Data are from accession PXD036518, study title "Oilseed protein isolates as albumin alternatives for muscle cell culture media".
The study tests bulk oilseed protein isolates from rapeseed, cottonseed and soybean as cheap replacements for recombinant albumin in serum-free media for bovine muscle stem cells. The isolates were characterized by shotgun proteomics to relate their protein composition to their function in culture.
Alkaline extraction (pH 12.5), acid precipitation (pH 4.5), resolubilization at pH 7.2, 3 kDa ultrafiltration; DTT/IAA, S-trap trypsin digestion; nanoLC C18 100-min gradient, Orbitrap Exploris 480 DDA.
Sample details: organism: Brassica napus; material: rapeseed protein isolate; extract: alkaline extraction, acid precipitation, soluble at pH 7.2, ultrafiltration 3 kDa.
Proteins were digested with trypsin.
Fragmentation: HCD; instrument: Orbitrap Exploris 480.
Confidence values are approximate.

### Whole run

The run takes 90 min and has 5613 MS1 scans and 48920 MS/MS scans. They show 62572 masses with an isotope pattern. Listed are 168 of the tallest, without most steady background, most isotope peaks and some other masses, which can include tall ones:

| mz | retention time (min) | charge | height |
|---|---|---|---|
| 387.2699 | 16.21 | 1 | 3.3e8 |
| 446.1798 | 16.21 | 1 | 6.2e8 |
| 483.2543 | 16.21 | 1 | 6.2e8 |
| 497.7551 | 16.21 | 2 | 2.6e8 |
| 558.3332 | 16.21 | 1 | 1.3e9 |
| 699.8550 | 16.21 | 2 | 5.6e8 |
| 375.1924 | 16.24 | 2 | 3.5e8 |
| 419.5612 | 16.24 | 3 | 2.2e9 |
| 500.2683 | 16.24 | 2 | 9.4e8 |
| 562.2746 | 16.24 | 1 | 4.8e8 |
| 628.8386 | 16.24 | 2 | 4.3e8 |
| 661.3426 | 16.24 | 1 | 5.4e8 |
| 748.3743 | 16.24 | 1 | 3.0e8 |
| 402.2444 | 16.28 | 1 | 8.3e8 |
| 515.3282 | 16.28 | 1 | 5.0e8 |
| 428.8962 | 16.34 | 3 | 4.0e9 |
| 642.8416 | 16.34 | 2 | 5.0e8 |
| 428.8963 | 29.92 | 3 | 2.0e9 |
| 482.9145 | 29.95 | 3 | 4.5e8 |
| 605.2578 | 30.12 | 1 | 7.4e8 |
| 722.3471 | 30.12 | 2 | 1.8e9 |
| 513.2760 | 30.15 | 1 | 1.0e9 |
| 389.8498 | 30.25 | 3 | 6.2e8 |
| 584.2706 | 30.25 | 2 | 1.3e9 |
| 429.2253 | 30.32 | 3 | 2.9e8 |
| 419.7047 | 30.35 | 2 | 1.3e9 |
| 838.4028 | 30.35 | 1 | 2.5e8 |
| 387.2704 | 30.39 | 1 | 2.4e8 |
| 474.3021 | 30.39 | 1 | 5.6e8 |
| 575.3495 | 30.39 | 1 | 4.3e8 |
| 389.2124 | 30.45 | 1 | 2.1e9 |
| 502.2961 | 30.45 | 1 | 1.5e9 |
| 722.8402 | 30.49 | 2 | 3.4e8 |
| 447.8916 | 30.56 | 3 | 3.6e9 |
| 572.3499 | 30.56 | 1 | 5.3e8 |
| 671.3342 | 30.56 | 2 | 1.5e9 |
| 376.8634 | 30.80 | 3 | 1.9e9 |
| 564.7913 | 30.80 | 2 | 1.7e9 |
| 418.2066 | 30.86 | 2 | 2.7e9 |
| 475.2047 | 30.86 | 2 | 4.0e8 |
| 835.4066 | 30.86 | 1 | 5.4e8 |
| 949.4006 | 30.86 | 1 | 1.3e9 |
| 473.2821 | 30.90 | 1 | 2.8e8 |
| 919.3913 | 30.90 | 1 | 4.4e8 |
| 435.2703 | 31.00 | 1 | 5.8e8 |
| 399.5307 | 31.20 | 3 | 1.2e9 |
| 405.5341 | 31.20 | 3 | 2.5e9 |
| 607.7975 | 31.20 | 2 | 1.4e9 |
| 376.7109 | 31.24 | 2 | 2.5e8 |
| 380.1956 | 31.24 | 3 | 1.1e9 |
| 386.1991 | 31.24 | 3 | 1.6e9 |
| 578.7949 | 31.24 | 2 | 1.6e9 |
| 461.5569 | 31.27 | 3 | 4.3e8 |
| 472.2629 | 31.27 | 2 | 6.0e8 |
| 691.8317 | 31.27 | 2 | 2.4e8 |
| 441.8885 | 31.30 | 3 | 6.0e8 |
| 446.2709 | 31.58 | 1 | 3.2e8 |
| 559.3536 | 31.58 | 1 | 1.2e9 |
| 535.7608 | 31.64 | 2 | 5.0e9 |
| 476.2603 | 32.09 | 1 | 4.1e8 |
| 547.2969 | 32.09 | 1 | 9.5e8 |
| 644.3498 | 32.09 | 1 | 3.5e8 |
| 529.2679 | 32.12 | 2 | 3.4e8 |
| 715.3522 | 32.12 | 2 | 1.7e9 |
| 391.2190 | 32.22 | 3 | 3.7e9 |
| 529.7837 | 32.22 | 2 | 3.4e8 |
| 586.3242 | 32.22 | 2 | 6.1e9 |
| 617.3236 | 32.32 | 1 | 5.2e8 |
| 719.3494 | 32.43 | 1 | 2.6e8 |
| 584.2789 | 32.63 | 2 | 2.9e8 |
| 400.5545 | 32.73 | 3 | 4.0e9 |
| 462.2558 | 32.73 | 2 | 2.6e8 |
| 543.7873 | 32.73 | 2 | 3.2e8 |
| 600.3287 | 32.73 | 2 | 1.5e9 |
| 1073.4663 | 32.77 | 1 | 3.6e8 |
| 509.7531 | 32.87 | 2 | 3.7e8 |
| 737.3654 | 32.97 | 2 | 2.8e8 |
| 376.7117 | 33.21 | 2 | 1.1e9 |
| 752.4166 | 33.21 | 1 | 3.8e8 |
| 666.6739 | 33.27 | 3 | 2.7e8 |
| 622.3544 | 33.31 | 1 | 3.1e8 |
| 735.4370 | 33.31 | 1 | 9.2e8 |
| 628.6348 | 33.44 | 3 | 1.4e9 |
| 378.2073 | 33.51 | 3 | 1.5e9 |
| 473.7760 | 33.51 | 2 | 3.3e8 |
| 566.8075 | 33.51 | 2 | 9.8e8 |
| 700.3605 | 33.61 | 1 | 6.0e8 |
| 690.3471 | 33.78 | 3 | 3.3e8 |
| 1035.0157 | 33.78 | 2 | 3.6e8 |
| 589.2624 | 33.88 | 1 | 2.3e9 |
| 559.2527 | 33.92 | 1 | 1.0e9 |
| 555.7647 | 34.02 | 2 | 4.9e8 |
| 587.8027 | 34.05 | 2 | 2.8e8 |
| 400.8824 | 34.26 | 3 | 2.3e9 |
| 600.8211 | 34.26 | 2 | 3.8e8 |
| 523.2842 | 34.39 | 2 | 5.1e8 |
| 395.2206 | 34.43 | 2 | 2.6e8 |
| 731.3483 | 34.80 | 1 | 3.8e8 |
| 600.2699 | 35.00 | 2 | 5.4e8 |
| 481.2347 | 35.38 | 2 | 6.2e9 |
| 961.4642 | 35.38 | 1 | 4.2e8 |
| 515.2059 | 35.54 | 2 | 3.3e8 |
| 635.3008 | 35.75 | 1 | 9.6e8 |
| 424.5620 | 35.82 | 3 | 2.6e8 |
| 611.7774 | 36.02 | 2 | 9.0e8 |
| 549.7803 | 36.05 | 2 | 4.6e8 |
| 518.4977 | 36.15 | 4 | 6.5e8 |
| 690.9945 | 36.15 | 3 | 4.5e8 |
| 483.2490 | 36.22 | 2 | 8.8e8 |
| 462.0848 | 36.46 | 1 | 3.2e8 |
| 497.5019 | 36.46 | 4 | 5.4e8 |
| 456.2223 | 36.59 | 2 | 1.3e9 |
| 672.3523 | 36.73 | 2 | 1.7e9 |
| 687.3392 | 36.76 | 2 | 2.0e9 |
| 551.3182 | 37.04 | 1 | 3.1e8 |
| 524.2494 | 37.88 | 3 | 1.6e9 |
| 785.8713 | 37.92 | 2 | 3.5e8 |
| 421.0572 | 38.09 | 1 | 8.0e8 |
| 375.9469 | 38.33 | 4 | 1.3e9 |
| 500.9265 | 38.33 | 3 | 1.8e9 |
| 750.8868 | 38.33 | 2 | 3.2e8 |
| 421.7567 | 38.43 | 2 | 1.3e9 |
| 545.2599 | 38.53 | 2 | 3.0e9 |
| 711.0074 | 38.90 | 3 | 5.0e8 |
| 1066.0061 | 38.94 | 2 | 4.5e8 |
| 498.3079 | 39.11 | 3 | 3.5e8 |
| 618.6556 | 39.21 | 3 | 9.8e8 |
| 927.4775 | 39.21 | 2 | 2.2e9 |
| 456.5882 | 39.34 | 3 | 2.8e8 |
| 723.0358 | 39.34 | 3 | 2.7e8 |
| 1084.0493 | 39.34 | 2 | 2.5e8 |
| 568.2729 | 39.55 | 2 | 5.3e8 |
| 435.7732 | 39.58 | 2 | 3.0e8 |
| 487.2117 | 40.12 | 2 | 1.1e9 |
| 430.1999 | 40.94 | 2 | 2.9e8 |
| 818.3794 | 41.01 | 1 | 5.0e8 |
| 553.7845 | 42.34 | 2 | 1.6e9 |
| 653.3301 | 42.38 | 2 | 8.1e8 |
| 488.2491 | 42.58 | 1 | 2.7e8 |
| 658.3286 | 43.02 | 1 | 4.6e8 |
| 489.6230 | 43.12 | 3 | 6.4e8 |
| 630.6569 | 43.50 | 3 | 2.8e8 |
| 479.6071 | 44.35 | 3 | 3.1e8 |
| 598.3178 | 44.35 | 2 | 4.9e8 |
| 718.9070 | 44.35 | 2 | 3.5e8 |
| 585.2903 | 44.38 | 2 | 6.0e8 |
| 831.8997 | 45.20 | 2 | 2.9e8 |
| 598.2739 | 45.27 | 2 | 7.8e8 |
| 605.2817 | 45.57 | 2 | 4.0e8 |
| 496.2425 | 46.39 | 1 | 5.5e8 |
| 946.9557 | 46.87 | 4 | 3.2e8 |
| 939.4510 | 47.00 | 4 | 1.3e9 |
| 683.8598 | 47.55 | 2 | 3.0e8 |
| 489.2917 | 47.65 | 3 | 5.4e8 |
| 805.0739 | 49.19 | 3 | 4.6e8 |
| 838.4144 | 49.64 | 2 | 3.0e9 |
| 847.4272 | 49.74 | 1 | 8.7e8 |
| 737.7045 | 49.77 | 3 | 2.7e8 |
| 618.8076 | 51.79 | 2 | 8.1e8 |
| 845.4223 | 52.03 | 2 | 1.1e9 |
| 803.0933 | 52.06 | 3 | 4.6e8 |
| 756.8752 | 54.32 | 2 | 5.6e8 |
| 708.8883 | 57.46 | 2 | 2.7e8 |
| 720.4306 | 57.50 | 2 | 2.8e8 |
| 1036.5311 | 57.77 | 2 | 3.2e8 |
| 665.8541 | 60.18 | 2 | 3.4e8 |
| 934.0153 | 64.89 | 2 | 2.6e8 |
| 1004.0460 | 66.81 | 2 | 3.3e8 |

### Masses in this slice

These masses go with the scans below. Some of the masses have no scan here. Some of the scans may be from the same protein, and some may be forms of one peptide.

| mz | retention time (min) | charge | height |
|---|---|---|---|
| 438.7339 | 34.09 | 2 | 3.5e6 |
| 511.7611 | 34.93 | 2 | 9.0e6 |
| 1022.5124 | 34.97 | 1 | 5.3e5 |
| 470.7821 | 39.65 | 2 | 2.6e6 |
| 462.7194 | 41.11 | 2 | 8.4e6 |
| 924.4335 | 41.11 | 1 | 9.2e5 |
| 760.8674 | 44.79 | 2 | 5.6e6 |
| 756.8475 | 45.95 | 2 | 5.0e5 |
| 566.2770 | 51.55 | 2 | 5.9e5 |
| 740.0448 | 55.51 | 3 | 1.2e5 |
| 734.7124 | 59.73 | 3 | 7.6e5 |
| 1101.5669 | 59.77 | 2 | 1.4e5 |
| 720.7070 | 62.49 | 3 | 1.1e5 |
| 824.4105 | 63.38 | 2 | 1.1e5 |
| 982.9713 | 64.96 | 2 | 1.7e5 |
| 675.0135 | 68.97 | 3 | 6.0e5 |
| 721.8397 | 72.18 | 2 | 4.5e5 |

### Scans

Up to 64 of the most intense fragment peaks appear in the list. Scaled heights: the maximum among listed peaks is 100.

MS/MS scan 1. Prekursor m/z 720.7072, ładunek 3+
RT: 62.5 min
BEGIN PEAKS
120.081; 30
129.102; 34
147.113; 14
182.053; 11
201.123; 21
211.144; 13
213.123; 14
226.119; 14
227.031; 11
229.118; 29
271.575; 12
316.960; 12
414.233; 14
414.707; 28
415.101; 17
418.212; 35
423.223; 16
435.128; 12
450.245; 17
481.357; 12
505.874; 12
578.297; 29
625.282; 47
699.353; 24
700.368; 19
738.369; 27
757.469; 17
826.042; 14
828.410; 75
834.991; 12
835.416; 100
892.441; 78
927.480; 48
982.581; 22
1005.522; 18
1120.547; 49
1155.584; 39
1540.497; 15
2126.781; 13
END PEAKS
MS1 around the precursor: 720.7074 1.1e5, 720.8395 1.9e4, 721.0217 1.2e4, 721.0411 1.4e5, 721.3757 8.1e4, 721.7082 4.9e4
Peak labels:
147.11: y1
423.22: y3
625.28: y5
738.37: y6
835.42: y7
418.21: y7++
892.44: y8
1005.52: y9
1120.55: y10
414.23: b4
828.41: b8
414.71: b8++
927.48: b9
1155.58: b11
578.30: b11++
129.10: y1-H2O
201.12: int LS
211.14: int PL
229.12: int VE
120.08: imm. F
Best hit: LGKN[Deamidated]GVEEVLDLGPLSDFEK (confidence 0.95)
Source protein: Malate dehydrogenase (HID58_070108, A0ABQ7YXV7)

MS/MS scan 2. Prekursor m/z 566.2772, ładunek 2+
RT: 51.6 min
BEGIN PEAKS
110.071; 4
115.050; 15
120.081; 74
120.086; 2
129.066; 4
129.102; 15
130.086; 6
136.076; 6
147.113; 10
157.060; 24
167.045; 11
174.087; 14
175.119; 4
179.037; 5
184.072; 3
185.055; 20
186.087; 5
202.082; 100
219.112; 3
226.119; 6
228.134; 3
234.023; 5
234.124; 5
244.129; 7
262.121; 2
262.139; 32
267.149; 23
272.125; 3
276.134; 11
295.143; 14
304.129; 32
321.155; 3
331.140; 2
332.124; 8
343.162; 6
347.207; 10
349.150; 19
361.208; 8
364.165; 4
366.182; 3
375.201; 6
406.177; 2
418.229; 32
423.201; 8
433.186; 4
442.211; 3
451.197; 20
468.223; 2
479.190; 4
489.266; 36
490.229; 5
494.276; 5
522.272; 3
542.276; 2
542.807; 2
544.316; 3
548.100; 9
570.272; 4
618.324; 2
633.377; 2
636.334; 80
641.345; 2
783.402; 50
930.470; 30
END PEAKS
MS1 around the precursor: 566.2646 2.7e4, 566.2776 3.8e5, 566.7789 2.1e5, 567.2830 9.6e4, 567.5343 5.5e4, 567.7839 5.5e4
Peak labels:
147.11: y1
262.14: y2
361.21: y3
418.23: y4
489.27: y5
636.33: y6
783.40: y7
930.47: y8
202.08: b2
349.15: b3
129.10: y1-H2O
130.09: y1-NH3
244.13: y2-H2O
618.32: y6-H2O
184.07: b2-H2O
185.06: b2-NH3
331.14: b3-H2O
332.12: b3-NH3
479.19: b4-NH3
174.09: a2
321.16: a3
129.07: int AG
219.11: int FA
228.13: int AGV
267.15: int FF-CO
272.13: int GVD
276.13: int FAG
295.14: int FF
343.16: int AGVD
366.18: int FFA
375.20: int FAGV
423.20: int FFAG
442.21: int FFF
120.08: imm. F
Best hit: SNFFFAGVDK (confidence 0.99)
Source protein: 3-hydroxyacyl-[acyl-carrier-protein] dehydratase (DARMORV10_C03P04930.1, A0A816HYZ8)

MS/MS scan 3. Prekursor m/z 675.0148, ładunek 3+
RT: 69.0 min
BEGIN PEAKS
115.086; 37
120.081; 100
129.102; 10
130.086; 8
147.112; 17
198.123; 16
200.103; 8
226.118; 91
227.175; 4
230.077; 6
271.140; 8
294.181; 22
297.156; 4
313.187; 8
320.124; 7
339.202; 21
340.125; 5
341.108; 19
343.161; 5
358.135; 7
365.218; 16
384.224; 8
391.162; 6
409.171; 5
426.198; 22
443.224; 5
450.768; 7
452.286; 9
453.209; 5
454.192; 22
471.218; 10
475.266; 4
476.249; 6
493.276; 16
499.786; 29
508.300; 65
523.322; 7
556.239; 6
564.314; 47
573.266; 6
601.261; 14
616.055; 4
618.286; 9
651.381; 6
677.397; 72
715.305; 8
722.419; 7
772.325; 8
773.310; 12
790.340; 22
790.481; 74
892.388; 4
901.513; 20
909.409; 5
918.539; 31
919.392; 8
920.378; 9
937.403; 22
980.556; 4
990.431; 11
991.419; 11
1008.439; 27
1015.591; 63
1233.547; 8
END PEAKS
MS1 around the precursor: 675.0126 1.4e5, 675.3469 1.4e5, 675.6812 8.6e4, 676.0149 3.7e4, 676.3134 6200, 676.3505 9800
Peak labels: none
Best hit: unassigned

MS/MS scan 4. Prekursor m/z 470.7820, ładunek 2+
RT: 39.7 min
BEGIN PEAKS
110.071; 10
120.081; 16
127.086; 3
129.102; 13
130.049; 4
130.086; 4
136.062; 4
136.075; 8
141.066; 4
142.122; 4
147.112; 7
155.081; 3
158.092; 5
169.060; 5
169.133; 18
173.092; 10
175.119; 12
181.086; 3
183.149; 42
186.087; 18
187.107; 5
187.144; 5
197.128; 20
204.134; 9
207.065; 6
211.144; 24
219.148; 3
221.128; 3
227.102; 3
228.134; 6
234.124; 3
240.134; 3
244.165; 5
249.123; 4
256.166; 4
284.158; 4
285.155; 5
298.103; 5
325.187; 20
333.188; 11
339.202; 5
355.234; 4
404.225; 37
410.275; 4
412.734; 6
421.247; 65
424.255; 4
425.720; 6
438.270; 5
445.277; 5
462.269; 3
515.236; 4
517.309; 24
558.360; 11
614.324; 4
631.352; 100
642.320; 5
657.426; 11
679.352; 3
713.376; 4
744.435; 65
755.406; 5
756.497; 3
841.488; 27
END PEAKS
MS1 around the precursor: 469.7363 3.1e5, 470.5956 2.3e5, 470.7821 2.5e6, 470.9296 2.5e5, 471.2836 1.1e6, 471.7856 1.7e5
Peak labels:
175.12: y1
333.19: y3
404.23: y4
517.31: y5
631.35: y6
744.44: y7
841.49: y8
421.25: y8++
197.13: b2
424.26: b4
158.09: y1-NH3
614.32: y6-NH3
412.73: y8-NH3++
169.13: a2
462.27: parent-NH3++
183.15: int PL-CO
211.14: int PL
228.13: int LN
325.19: int PLN
438.27: int PLNI
Best hit: VPLNIAGTR (confidence 0.75) or VPINIAGTR (confidence 0.20)
I/L variants: identical fragment masses.
Source protein: 4-hydroxy-4-methyl-2-oxoglutarate aldolase (HID58_003902, A0ABQ8ERG4)

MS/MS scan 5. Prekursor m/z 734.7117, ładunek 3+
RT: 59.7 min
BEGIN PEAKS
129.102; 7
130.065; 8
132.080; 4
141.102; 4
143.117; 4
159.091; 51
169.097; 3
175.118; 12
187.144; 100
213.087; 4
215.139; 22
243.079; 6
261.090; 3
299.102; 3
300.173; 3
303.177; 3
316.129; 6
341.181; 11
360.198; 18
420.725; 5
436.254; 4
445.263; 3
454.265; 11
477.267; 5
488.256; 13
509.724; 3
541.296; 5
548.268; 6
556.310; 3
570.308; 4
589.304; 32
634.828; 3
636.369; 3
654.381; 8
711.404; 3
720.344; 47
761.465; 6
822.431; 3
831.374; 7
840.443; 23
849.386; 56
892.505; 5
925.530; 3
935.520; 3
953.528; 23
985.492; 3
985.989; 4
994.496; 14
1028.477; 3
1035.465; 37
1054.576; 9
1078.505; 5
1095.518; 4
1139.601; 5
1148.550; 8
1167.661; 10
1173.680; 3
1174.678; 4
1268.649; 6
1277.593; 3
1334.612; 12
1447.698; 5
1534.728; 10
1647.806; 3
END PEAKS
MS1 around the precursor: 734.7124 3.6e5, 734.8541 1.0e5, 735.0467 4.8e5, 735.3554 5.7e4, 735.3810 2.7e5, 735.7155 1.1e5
Peak labels:
175.12: y1
303.18: y2
360.20: y3
488.26: y4
589.30: y5
720.34: y6
849.39: y7
1035.47: y8
1148.55: y9
1277.59: y10
1334.61: y11
1447.70: y12
1534.73: y13
1647.81: y14
994.50: y17++
215.14: b2
925.53: b9
1054.58: b10
1167.66: b11
831.37: y7-H2O
509.72: y8-NH3++
985.49: y17-H2O++
985.99: y17-NH3++
454.27: b9-H2O++
187.14: a2
213.09: int PD
243.08: int EM-H2O
261.09: int EM
316.13: int WE
341.18: int PDK
541.30: int PDKLS
654.38: int PDKLSL
159.09: imm. W
Best hit: TLPDKLSLGELWEMTQGQR (confidence 0.99)
Source protein: Uncharacterized protein (HID58_041894, A0ABQ8BDR6)

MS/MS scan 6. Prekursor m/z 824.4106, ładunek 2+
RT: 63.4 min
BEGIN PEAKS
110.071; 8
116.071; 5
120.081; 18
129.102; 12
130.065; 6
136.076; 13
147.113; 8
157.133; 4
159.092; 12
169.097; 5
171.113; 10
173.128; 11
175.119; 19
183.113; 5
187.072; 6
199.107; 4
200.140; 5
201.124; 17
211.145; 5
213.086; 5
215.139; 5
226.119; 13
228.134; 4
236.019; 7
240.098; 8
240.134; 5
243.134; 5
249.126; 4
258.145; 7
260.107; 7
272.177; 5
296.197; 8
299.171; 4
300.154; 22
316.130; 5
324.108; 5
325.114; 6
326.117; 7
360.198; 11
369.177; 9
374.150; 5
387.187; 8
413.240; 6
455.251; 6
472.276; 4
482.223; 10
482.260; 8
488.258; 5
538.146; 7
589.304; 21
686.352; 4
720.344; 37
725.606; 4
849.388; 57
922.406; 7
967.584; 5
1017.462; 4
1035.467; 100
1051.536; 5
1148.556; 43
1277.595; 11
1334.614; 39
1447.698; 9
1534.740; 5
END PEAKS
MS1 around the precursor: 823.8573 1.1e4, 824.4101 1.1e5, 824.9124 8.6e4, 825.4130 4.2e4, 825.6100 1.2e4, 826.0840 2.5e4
Relative to scan 5, this peptide measures about 554.31 Da lighter. Recurring here: scan 5's y6, y7, y8, y9, y10, y11, y12 and y13.
Peak labels:
175.12: y1
360.20: y3
488.26: y4
589.30: y5
720.34: y6
849.39: y7
1035.47: y8
1148.56: y9
1277.60: y10
1334.61: y11
1447.70: y12
1534.74: y13
201.12: b2
1017.46: y8-H2O
183.11: b2-H2O
296.20: b3-H2O
482.26: b5-H2O
173.13: a2
171.11: int LG
187.07: int GE
215.14: int EL-CO
240.13: int SLG-H2O
243.13: int EL
258.15: int SLG
300.15: int LGE
316.13: int WE
387.19: int SLGE
413.24: int LGEL
159.09: imm. W
Best hit: LSLGELWEMTQGQR (confidence 0.99)
Source protein: Uncharacterized protein (HID58_041894, A0ABQ8BDR6)

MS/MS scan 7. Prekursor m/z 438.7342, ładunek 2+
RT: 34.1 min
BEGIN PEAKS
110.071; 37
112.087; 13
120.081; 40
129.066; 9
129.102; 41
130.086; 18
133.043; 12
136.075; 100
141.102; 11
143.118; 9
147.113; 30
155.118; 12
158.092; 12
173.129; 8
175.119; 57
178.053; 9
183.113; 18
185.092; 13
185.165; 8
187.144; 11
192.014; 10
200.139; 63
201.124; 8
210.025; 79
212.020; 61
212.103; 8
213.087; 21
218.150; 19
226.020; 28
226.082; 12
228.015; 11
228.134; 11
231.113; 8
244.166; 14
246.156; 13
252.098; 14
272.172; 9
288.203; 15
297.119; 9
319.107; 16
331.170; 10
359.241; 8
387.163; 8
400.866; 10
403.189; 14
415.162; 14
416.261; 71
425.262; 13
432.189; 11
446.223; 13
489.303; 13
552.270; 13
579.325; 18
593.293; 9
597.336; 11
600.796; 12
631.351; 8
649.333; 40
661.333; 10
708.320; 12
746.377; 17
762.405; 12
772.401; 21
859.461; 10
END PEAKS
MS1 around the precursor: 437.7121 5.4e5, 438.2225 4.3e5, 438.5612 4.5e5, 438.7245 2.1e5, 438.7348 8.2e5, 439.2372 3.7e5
Peak labels:
147.11: y1
218.15: y2
489.30: y5
649.33: y6
228.13: b2
129.10: y1-H2O
130.09: y1-NH3
201.12: y2-NH3
200.14: a2
133.04: imm. C(cam)
Best hit: NLC[Carbamidomethyl]SAIAK (confidence 0.98)
Source protein: Malate dehydrogenase (HID58_070108, A0ABQ7YXV7)

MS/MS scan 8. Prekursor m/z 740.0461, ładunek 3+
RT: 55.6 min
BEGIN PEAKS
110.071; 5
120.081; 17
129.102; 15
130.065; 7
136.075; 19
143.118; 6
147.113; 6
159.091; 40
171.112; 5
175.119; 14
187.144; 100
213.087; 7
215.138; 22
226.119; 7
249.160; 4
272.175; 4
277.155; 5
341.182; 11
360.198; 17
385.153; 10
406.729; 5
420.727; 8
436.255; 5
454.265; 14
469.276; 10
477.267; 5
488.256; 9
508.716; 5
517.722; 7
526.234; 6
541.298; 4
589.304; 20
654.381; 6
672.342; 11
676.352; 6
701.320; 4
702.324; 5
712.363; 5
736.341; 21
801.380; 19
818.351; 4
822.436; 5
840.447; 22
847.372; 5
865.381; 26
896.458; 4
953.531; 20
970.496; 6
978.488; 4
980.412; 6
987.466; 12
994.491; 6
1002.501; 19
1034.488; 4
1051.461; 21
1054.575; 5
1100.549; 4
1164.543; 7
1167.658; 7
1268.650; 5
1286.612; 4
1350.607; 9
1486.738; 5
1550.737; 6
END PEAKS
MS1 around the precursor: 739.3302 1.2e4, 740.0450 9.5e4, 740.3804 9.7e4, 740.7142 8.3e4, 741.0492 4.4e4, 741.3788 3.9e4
Compared with scan 5, this peptide measures about 16.00 Da heavier. Shared peaks include scan 5's b2, b10, b11, y1, y3, y4 and y5. Moved by the same mass: scan 5's y6 to 736.34, y7 to 865.38, y8 to 1051.46, y9 to 1164.54, y11 to 1350.61.
Peak labels:
175.12: y1
360.20: y3
488.26: y4
589.30: y5
736.34: y6
865.38: y7
1051.46: y8
526.23: y8++
1164.54: y9
1350.61: y11
896.46: y15++
1002.50: y17++
215.14: b2
1054.58: b10
1167.66: b11
672.34: y6-CH4SO
801.38: y7-CH4SO
847.37: y7-H2O
987.47: y8-CH4SO
517.72: y8-NH3++
1100.55: y9-CH4SO
1286.61: y11-CH4SO
970.50: y17-CH4SO++
454.27: b9-H2O++
187.14: a2
143.12: int LG-CO
171.11: int LG
213.09: int PD
341.18: int PDK
541.30: int PDKLS
654.38: int PDKLSL
159.09: imm. W
Best hit: TLPDKLSLGELWEM[Oxidation]TQGQR (confidence 0.99)
Source protein: Uncharacterized protein (HID58_041894, A0ABQ8BDR6)

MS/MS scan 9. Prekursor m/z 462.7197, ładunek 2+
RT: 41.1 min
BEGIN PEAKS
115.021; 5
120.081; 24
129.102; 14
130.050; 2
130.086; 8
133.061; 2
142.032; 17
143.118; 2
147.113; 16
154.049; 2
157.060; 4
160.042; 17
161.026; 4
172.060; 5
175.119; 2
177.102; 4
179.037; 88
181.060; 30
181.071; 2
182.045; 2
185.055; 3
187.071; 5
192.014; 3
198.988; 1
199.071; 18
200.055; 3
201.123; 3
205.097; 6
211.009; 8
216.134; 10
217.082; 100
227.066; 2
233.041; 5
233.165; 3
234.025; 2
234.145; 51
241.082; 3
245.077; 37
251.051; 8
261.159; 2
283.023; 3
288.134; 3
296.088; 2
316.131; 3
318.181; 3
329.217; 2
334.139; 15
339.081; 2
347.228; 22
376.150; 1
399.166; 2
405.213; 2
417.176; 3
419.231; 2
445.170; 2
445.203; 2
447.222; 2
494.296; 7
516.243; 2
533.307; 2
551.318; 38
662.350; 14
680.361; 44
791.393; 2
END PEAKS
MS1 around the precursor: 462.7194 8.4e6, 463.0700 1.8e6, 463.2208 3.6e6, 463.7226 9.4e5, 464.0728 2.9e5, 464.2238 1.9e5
Peak labels:
147.11: y1
234.15: y2
347.23: y3
494.30: y4
551.32: y5
680.36: y6
245.08: b2
129.10: y1-H2O
130.09: y1-NH3
216.13: y2-H2O
329.22: y3-H2O
533.31: y5-H2O
662.35: y6-H2O
791.39: y7-H2O
227.07: b2-H2O
217.08: a2
177.10: int GF-CO
187.07: int EG
201.12: int LS
205.10: int GF
233.17: int FL-CO
261.16: int FL
316.13: int EGF-H2O
318.18: int GFL
334.14: int EGF
405.21: int GFLS
447.22: int EGFL
120.08: imm. F
Best hit: DEEGFLSK (confidence 0.99)
Source protein: Uncharacterized protein (HID58_041894, A0ABQ8BDR6)

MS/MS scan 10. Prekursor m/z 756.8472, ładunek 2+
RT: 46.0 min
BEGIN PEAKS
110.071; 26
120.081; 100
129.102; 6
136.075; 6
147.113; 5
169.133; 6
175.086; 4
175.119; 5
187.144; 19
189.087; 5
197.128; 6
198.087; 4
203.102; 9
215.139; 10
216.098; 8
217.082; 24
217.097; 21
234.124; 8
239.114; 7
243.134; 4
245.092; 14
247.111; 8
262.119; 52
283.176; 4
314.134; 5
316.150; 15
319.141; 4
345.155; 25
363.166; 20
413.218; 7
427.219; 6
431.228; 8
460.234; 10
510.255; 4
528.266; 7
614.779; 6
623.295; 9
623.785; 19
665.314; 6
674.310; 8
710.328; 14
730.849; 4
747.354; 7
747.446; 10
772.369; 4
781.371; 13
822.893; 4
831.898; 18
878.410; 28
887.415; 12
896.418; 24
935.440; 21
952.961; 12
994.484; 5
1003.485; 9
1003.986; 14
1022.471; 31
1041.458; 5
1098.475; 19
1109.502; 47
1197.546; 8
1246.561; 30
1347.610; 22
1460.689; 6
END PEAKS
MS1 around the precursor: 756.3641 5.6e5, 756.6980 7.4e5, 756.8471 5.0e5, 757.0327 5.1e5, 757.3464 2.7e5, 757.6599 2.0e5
Peak labels:
147.11: y1
747.35: y7
1041.46: y9
1098.48: y10
1197.55: y11
217.08: b2
316.15: b3
129.10: y1-H2O
189.09: a2
136.08: imm. Y
Best hit: SEVVGYMGDDELAK (confidence 0.90)
Source protein: Malate dehydrogenase (HID58_070108, A0ABQ7YXV7)

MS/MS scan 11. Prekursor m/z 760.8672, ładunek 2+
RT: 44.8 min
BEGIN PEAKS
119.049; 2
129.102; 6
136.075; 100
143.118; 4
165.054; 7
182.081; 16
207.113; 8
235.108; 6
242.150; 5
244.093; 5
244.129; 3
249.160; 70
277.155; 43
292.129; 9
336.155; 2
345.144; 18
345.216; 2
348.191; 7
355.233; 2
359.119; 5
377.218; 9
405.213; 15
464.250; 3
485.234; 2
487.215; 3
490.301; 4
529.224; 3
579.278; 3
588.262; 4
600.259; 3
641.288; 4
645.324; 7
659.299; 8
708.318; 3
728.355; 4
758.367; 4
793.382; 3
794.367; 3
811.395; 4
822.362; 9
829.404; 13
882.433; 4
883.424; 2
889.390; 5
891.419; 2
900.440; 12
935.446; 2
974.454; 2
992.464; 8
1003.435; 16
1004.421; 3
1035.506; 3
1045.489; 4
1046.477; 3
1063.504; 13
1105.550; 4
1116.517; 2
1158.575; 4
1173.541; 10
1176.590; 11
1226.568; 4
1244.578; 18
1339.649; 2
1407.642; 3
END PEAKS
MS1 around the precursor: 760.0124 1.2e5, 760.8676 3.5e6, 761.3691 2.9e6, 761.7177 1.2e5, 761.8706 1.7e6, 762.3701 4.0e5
Peak labels:
182.08: y1
345.14: y2
645.32: y5
889.39: y7
1003.44: y8
1116.52: y9
1173.54: y10
1244.58: y11
1407.64: y12
277.16: b2
348.19: b3
405.21: b4
1105.55: b10
1176.59: b11
1339.65: b12
1226.57: y11-H2O
1158.58: b11-H2O
249.16: a2
377.22: a4
207.11: int YA-CO
235.11: int YA
242.15: int AGI
244.09: int NE
244.13: int DK
292.13: int YAG
336.16: int TAY
359.12: int NED
464.25: int KTAY
487.22: int NEDK
136.08: imm. Y
Best hit: IYAGINEDKTAYY (confidence 0.99)
Source protein: Uncharacterized protein (HID58_041894, A0ABQ8BDR6)

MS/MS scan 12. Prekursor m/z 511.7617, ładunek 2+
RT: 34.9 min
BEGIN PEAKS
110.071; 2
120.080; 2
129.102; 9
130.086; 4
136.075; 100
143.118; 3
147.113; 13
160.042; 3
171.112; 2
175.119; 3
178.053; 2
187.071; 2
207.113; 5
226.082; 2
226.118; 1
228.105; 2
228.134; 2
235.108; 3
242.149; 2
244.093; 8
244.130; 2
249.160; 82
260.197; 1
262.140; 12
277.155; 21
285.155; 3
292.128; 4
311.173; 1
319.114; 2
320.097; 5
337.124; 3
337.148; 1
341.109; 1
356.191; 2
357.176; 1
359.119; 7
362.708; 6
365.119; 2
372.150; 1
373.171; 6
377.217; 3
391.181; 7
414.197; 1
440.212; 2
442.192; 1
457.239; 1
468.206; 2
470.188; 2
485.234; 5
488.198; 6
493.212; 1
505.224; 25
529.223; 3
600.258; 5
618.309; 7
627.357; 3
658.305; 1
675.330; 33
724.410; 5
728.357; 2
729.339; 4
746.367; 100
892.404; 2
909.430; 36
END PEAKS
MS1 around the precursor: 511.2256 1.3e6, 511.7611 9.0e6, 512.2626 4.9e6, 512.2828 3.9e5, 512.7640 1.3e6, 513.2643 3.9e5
Against scan 11, this peptide measures about 498.21 Da lighter. Recurring here: scan 11's b2. Moved by the same mass: scan 11's y5 to 147.11 (y1 here), y7 to 391.18 (y3 here), y8 to 505.22 (y4 here), y9 to 618.31 (y5 here), y10 to 675.33 (y6 here).
Peak labels:
147.11: y1
262.14: y2
391.18: y3
505.22: y4
618.31: y5
675.33: y6
746.37: y7
909.43: y8
277.16: b2
129.10: y1-H2O
130.09: y1-NH3
244.13: y2-H2O
373.17: y3-H2O
488.20: y4-NH3
658.31: y6-NH3
728.36: y7-H2O
729.34: y7-NH3
892.40: y8-NH3
249.16: a2
143.12: int GI-CO
171.11: int GI
207.11: int YA-CO
226.08: int NE-H2O
228.13: int IN
235.11: int YA
242.15: int AGI
244.09: int NE
285.16: int GIN
292.13: int YAG
341.11: int NED-H2O
356.19: int AGIN
357.18: int INE
359.12: int NED
414.20: int GINE
136.08: imm. Y
Best hit: IYAGINEDK (confidence 0.99)
Source protein: Uncharacterized protein (HID58_041894, A0ABQ8BDR6)

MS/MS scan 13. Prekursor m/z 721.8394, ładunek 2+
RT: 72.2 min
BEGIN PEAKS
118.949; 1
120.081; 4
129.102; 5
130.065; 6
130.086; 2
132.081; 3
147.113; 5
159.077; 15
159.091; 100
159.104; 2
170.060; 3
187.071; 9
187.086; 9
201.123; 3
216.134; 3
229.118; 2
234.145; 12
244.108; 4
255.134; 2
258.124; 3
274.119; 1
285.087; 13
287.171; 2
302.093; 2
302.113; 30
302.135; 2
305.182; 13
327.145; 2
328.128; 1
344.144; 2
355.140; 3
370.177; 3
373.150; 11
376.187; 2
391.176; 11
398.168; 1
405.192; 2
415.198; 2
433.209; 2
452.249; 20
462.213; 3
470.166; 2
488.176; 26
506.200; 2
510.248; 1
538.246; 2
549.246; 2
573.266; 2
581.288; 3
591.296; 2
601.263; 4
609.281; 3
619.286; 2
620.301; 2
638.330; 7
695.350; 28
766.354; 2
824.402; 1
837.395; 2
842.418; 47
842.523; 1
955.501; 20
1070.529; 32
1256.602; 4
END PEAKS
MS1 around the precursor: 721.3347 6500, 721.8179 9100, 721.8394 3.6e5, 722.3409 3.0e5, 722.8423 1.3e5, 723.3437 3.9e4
Peak labels:
147.11: y1
234.15: y2
305.18: y3
452.25: y4
638.33: y5
695.35: y6
842.42: y7
955.50: y8
1070.53: y9
1256.60: y10
187.07: b2
373.15: b3
488.18: b4
601.26: b5
129.10: y1-H2O
130.09: y1-NH3
216.13: y2-H2O
287.17: y3-H2O
824.40: y7-H2O
355.14: b3-H2O
470.17: b4-H2O
159.08: a2
573.27: a5
201.12: int DI-CO
229.12: int DI
244.11: int GW
258.12: int AW
274.12: int WD-CO
302.11: int WD
376.19: int DIF
391.18: int FGW
405.19: int WFA
415.20: int WDI
433.21: int DIFG
462.21: int GWFA
538.25: int FGWF
120.08: imm. F
159.09: imm. W
Best hit: DAWDIFGWFASK (confidence 0.99)
Source protein: Uncharacterized protein (HID58_041894, A0ABQ8BDR6)

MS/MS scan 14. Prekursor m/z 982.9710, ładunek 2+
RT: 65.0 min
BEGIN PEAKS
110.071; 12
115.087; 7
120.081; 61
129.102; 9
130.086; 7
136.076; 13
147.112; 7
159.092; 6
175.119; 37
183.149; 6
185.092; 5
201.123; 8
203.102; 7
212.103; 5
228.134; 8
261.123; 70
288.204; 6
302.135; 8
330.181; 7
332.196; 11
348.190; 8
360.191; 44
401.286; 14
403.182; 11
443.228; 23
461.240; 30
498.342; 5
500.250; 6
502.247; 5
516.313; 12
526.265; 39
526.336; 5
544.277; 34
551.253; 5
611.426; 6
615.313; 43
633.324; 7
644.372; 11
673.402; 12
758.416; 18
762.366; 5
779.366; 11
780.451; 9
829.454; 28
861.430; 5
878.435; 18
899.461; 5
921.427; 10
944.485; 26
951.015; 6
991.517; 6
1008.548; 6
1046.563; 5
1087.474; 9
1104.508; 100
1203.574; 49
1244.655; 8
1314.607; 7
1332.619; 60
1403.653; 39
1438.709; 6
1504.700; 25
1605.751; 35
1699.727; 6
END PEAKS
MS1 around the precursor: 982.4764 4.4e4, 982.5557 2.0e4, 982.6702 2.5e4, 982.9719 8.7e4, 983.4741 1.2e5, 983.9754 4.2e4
Peak labels:
175.12: y1
288.20: y2
401.29: y3
516.31: y4
644.37: y5
758.42: y6
829.45: y7
944.49: y8
1104.51: y9
1203.57: y10
1332.62: y11
1403.65: y12
1504.70: y13
1605.75: y14
261.12: b2
360.19: b3
461.24: b4
633.32: b6
762.37: b7
861.43: b8
1087.47: y9-NH3
1314.61: y11-H2O
443.23: b4-H2O
544.28: b5-H2O
615.31: b6-H2O
332.20: a3
185.09: int TT-H2O
201.12: int VT
203.10: int TT
302.14: int TAE
330.18: int FVT-H2O
348.19: int FVT
403.18: int TTAE
120.08: imm. F
Best hit: [Acetyl]-AFVTTAEVC[Carbamidomethyl]DANQDLIR (confidence 0.99)
Source protein: 4-hydroxy-4-methyl-2-oxoglutarate aldolase (HID58_003902, A0ABQ8ERG4)

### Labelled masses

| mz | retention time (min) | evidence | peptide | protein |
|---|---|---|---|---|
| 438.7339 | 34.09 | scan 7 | NLC[Carbamidomethyl]SAIAK | Malate dehydrogenase (A0ABQ7YXV7) |
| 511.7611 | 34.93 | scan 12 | IYAGINEDK | Uncharacterized protein (A0ABQ8BDR6) |
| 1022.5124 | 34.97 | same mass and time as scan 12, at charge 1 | IYAGINEDK | Uncharacterized protein (A0ABQ8BDR6) |
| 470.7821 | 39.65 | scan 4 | VPLNIAGTR (I or L uncertain) | 4-hydroxy-4-methyl-2-oxoglutarate aldolase (A0ABQ8ERG4) |
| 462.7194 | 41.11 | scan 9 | DEEGFLSK | Uncharacterized protein (A0ABQ8BDR6) |
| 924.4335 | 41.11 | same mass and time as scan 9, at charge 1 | DEEGFLSK | Uncharacterized protein (A0ABQ8BDR6) |
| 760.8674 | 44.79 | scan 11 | IYAGINEDKTAYY | Uncharacterized protein (A0ABQ8BDR6) |
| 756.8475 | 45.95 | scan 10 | SEVVGYMGDDELAK | Malate dehydrogenase (A0ABQ7YXV7) |
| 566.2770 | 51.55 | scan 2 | SNFFFAGVDK | 3-hydroxyacyl-[acyl-carrier-protein] dehydratase (A0A816HYZ8) |
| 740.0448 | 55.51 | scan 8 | TLPDKLSLGELWEM[Oxidation]TQGQR | Uncharacterized protein (A0ABQ8BDR6) |
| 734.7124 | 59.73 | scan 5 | TLPDKLSLGELWEMTQGQR | Uncharacterized protein (A0ABQ8BDR6) |
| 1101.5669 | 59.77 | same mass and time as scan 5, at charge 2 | TLPDKLSLGELWEMTQGQR | Uncharacterized protein (A0ABQ8BDR6) |
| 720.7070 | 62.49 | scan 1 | LGKN[Deamidated]GVEEVLDLGPLSDFEK | Malate dehydrogenase (A0ABQ7YXV7) |
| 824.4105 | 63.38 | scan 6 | LSLGELWEMTQGQR | Uncharacterized protein (A0ABQ8BDR6) |
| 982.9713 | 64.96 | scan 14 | [Acetyl]-AFVTTAEVC[Carbamidomethyl]DANQDLIR | 4-hydroxy-4-methyl-2-oxoglutarate aldolase (A0ABQ8ERG4) |
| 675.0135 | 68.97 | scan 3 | unknown | - |
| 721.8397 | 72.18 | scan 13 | DAWDIFGWFASK | Uncharacterized protein (A0ABQ8BDR6) |

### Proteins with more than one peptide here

- Scans 1, 7 and 10: 3 peptides of Malate dehydrogenase (HID58_070108, A0ABQ7YXV7). These scans cover residues 86-99, 134-141 and 305-324 of its 347 residues.
- Scans 4 and 14: 2 peptides of 4-hydroxy-4-methyl-2-oxoglutarate aldolase (HID58_003902, A0ABQ8ERG4). These scans cover residues 41-57 and 174-182 of its 205 residues.
- Scans 5, 6, 8, 9, 11, 12 and 13: 6 peptides of Uncharacterized protein (HID58_041894, A0ABQ8BDR6). These scans cover residues 136-166, 178-185 and 203-215 of its 215 residues.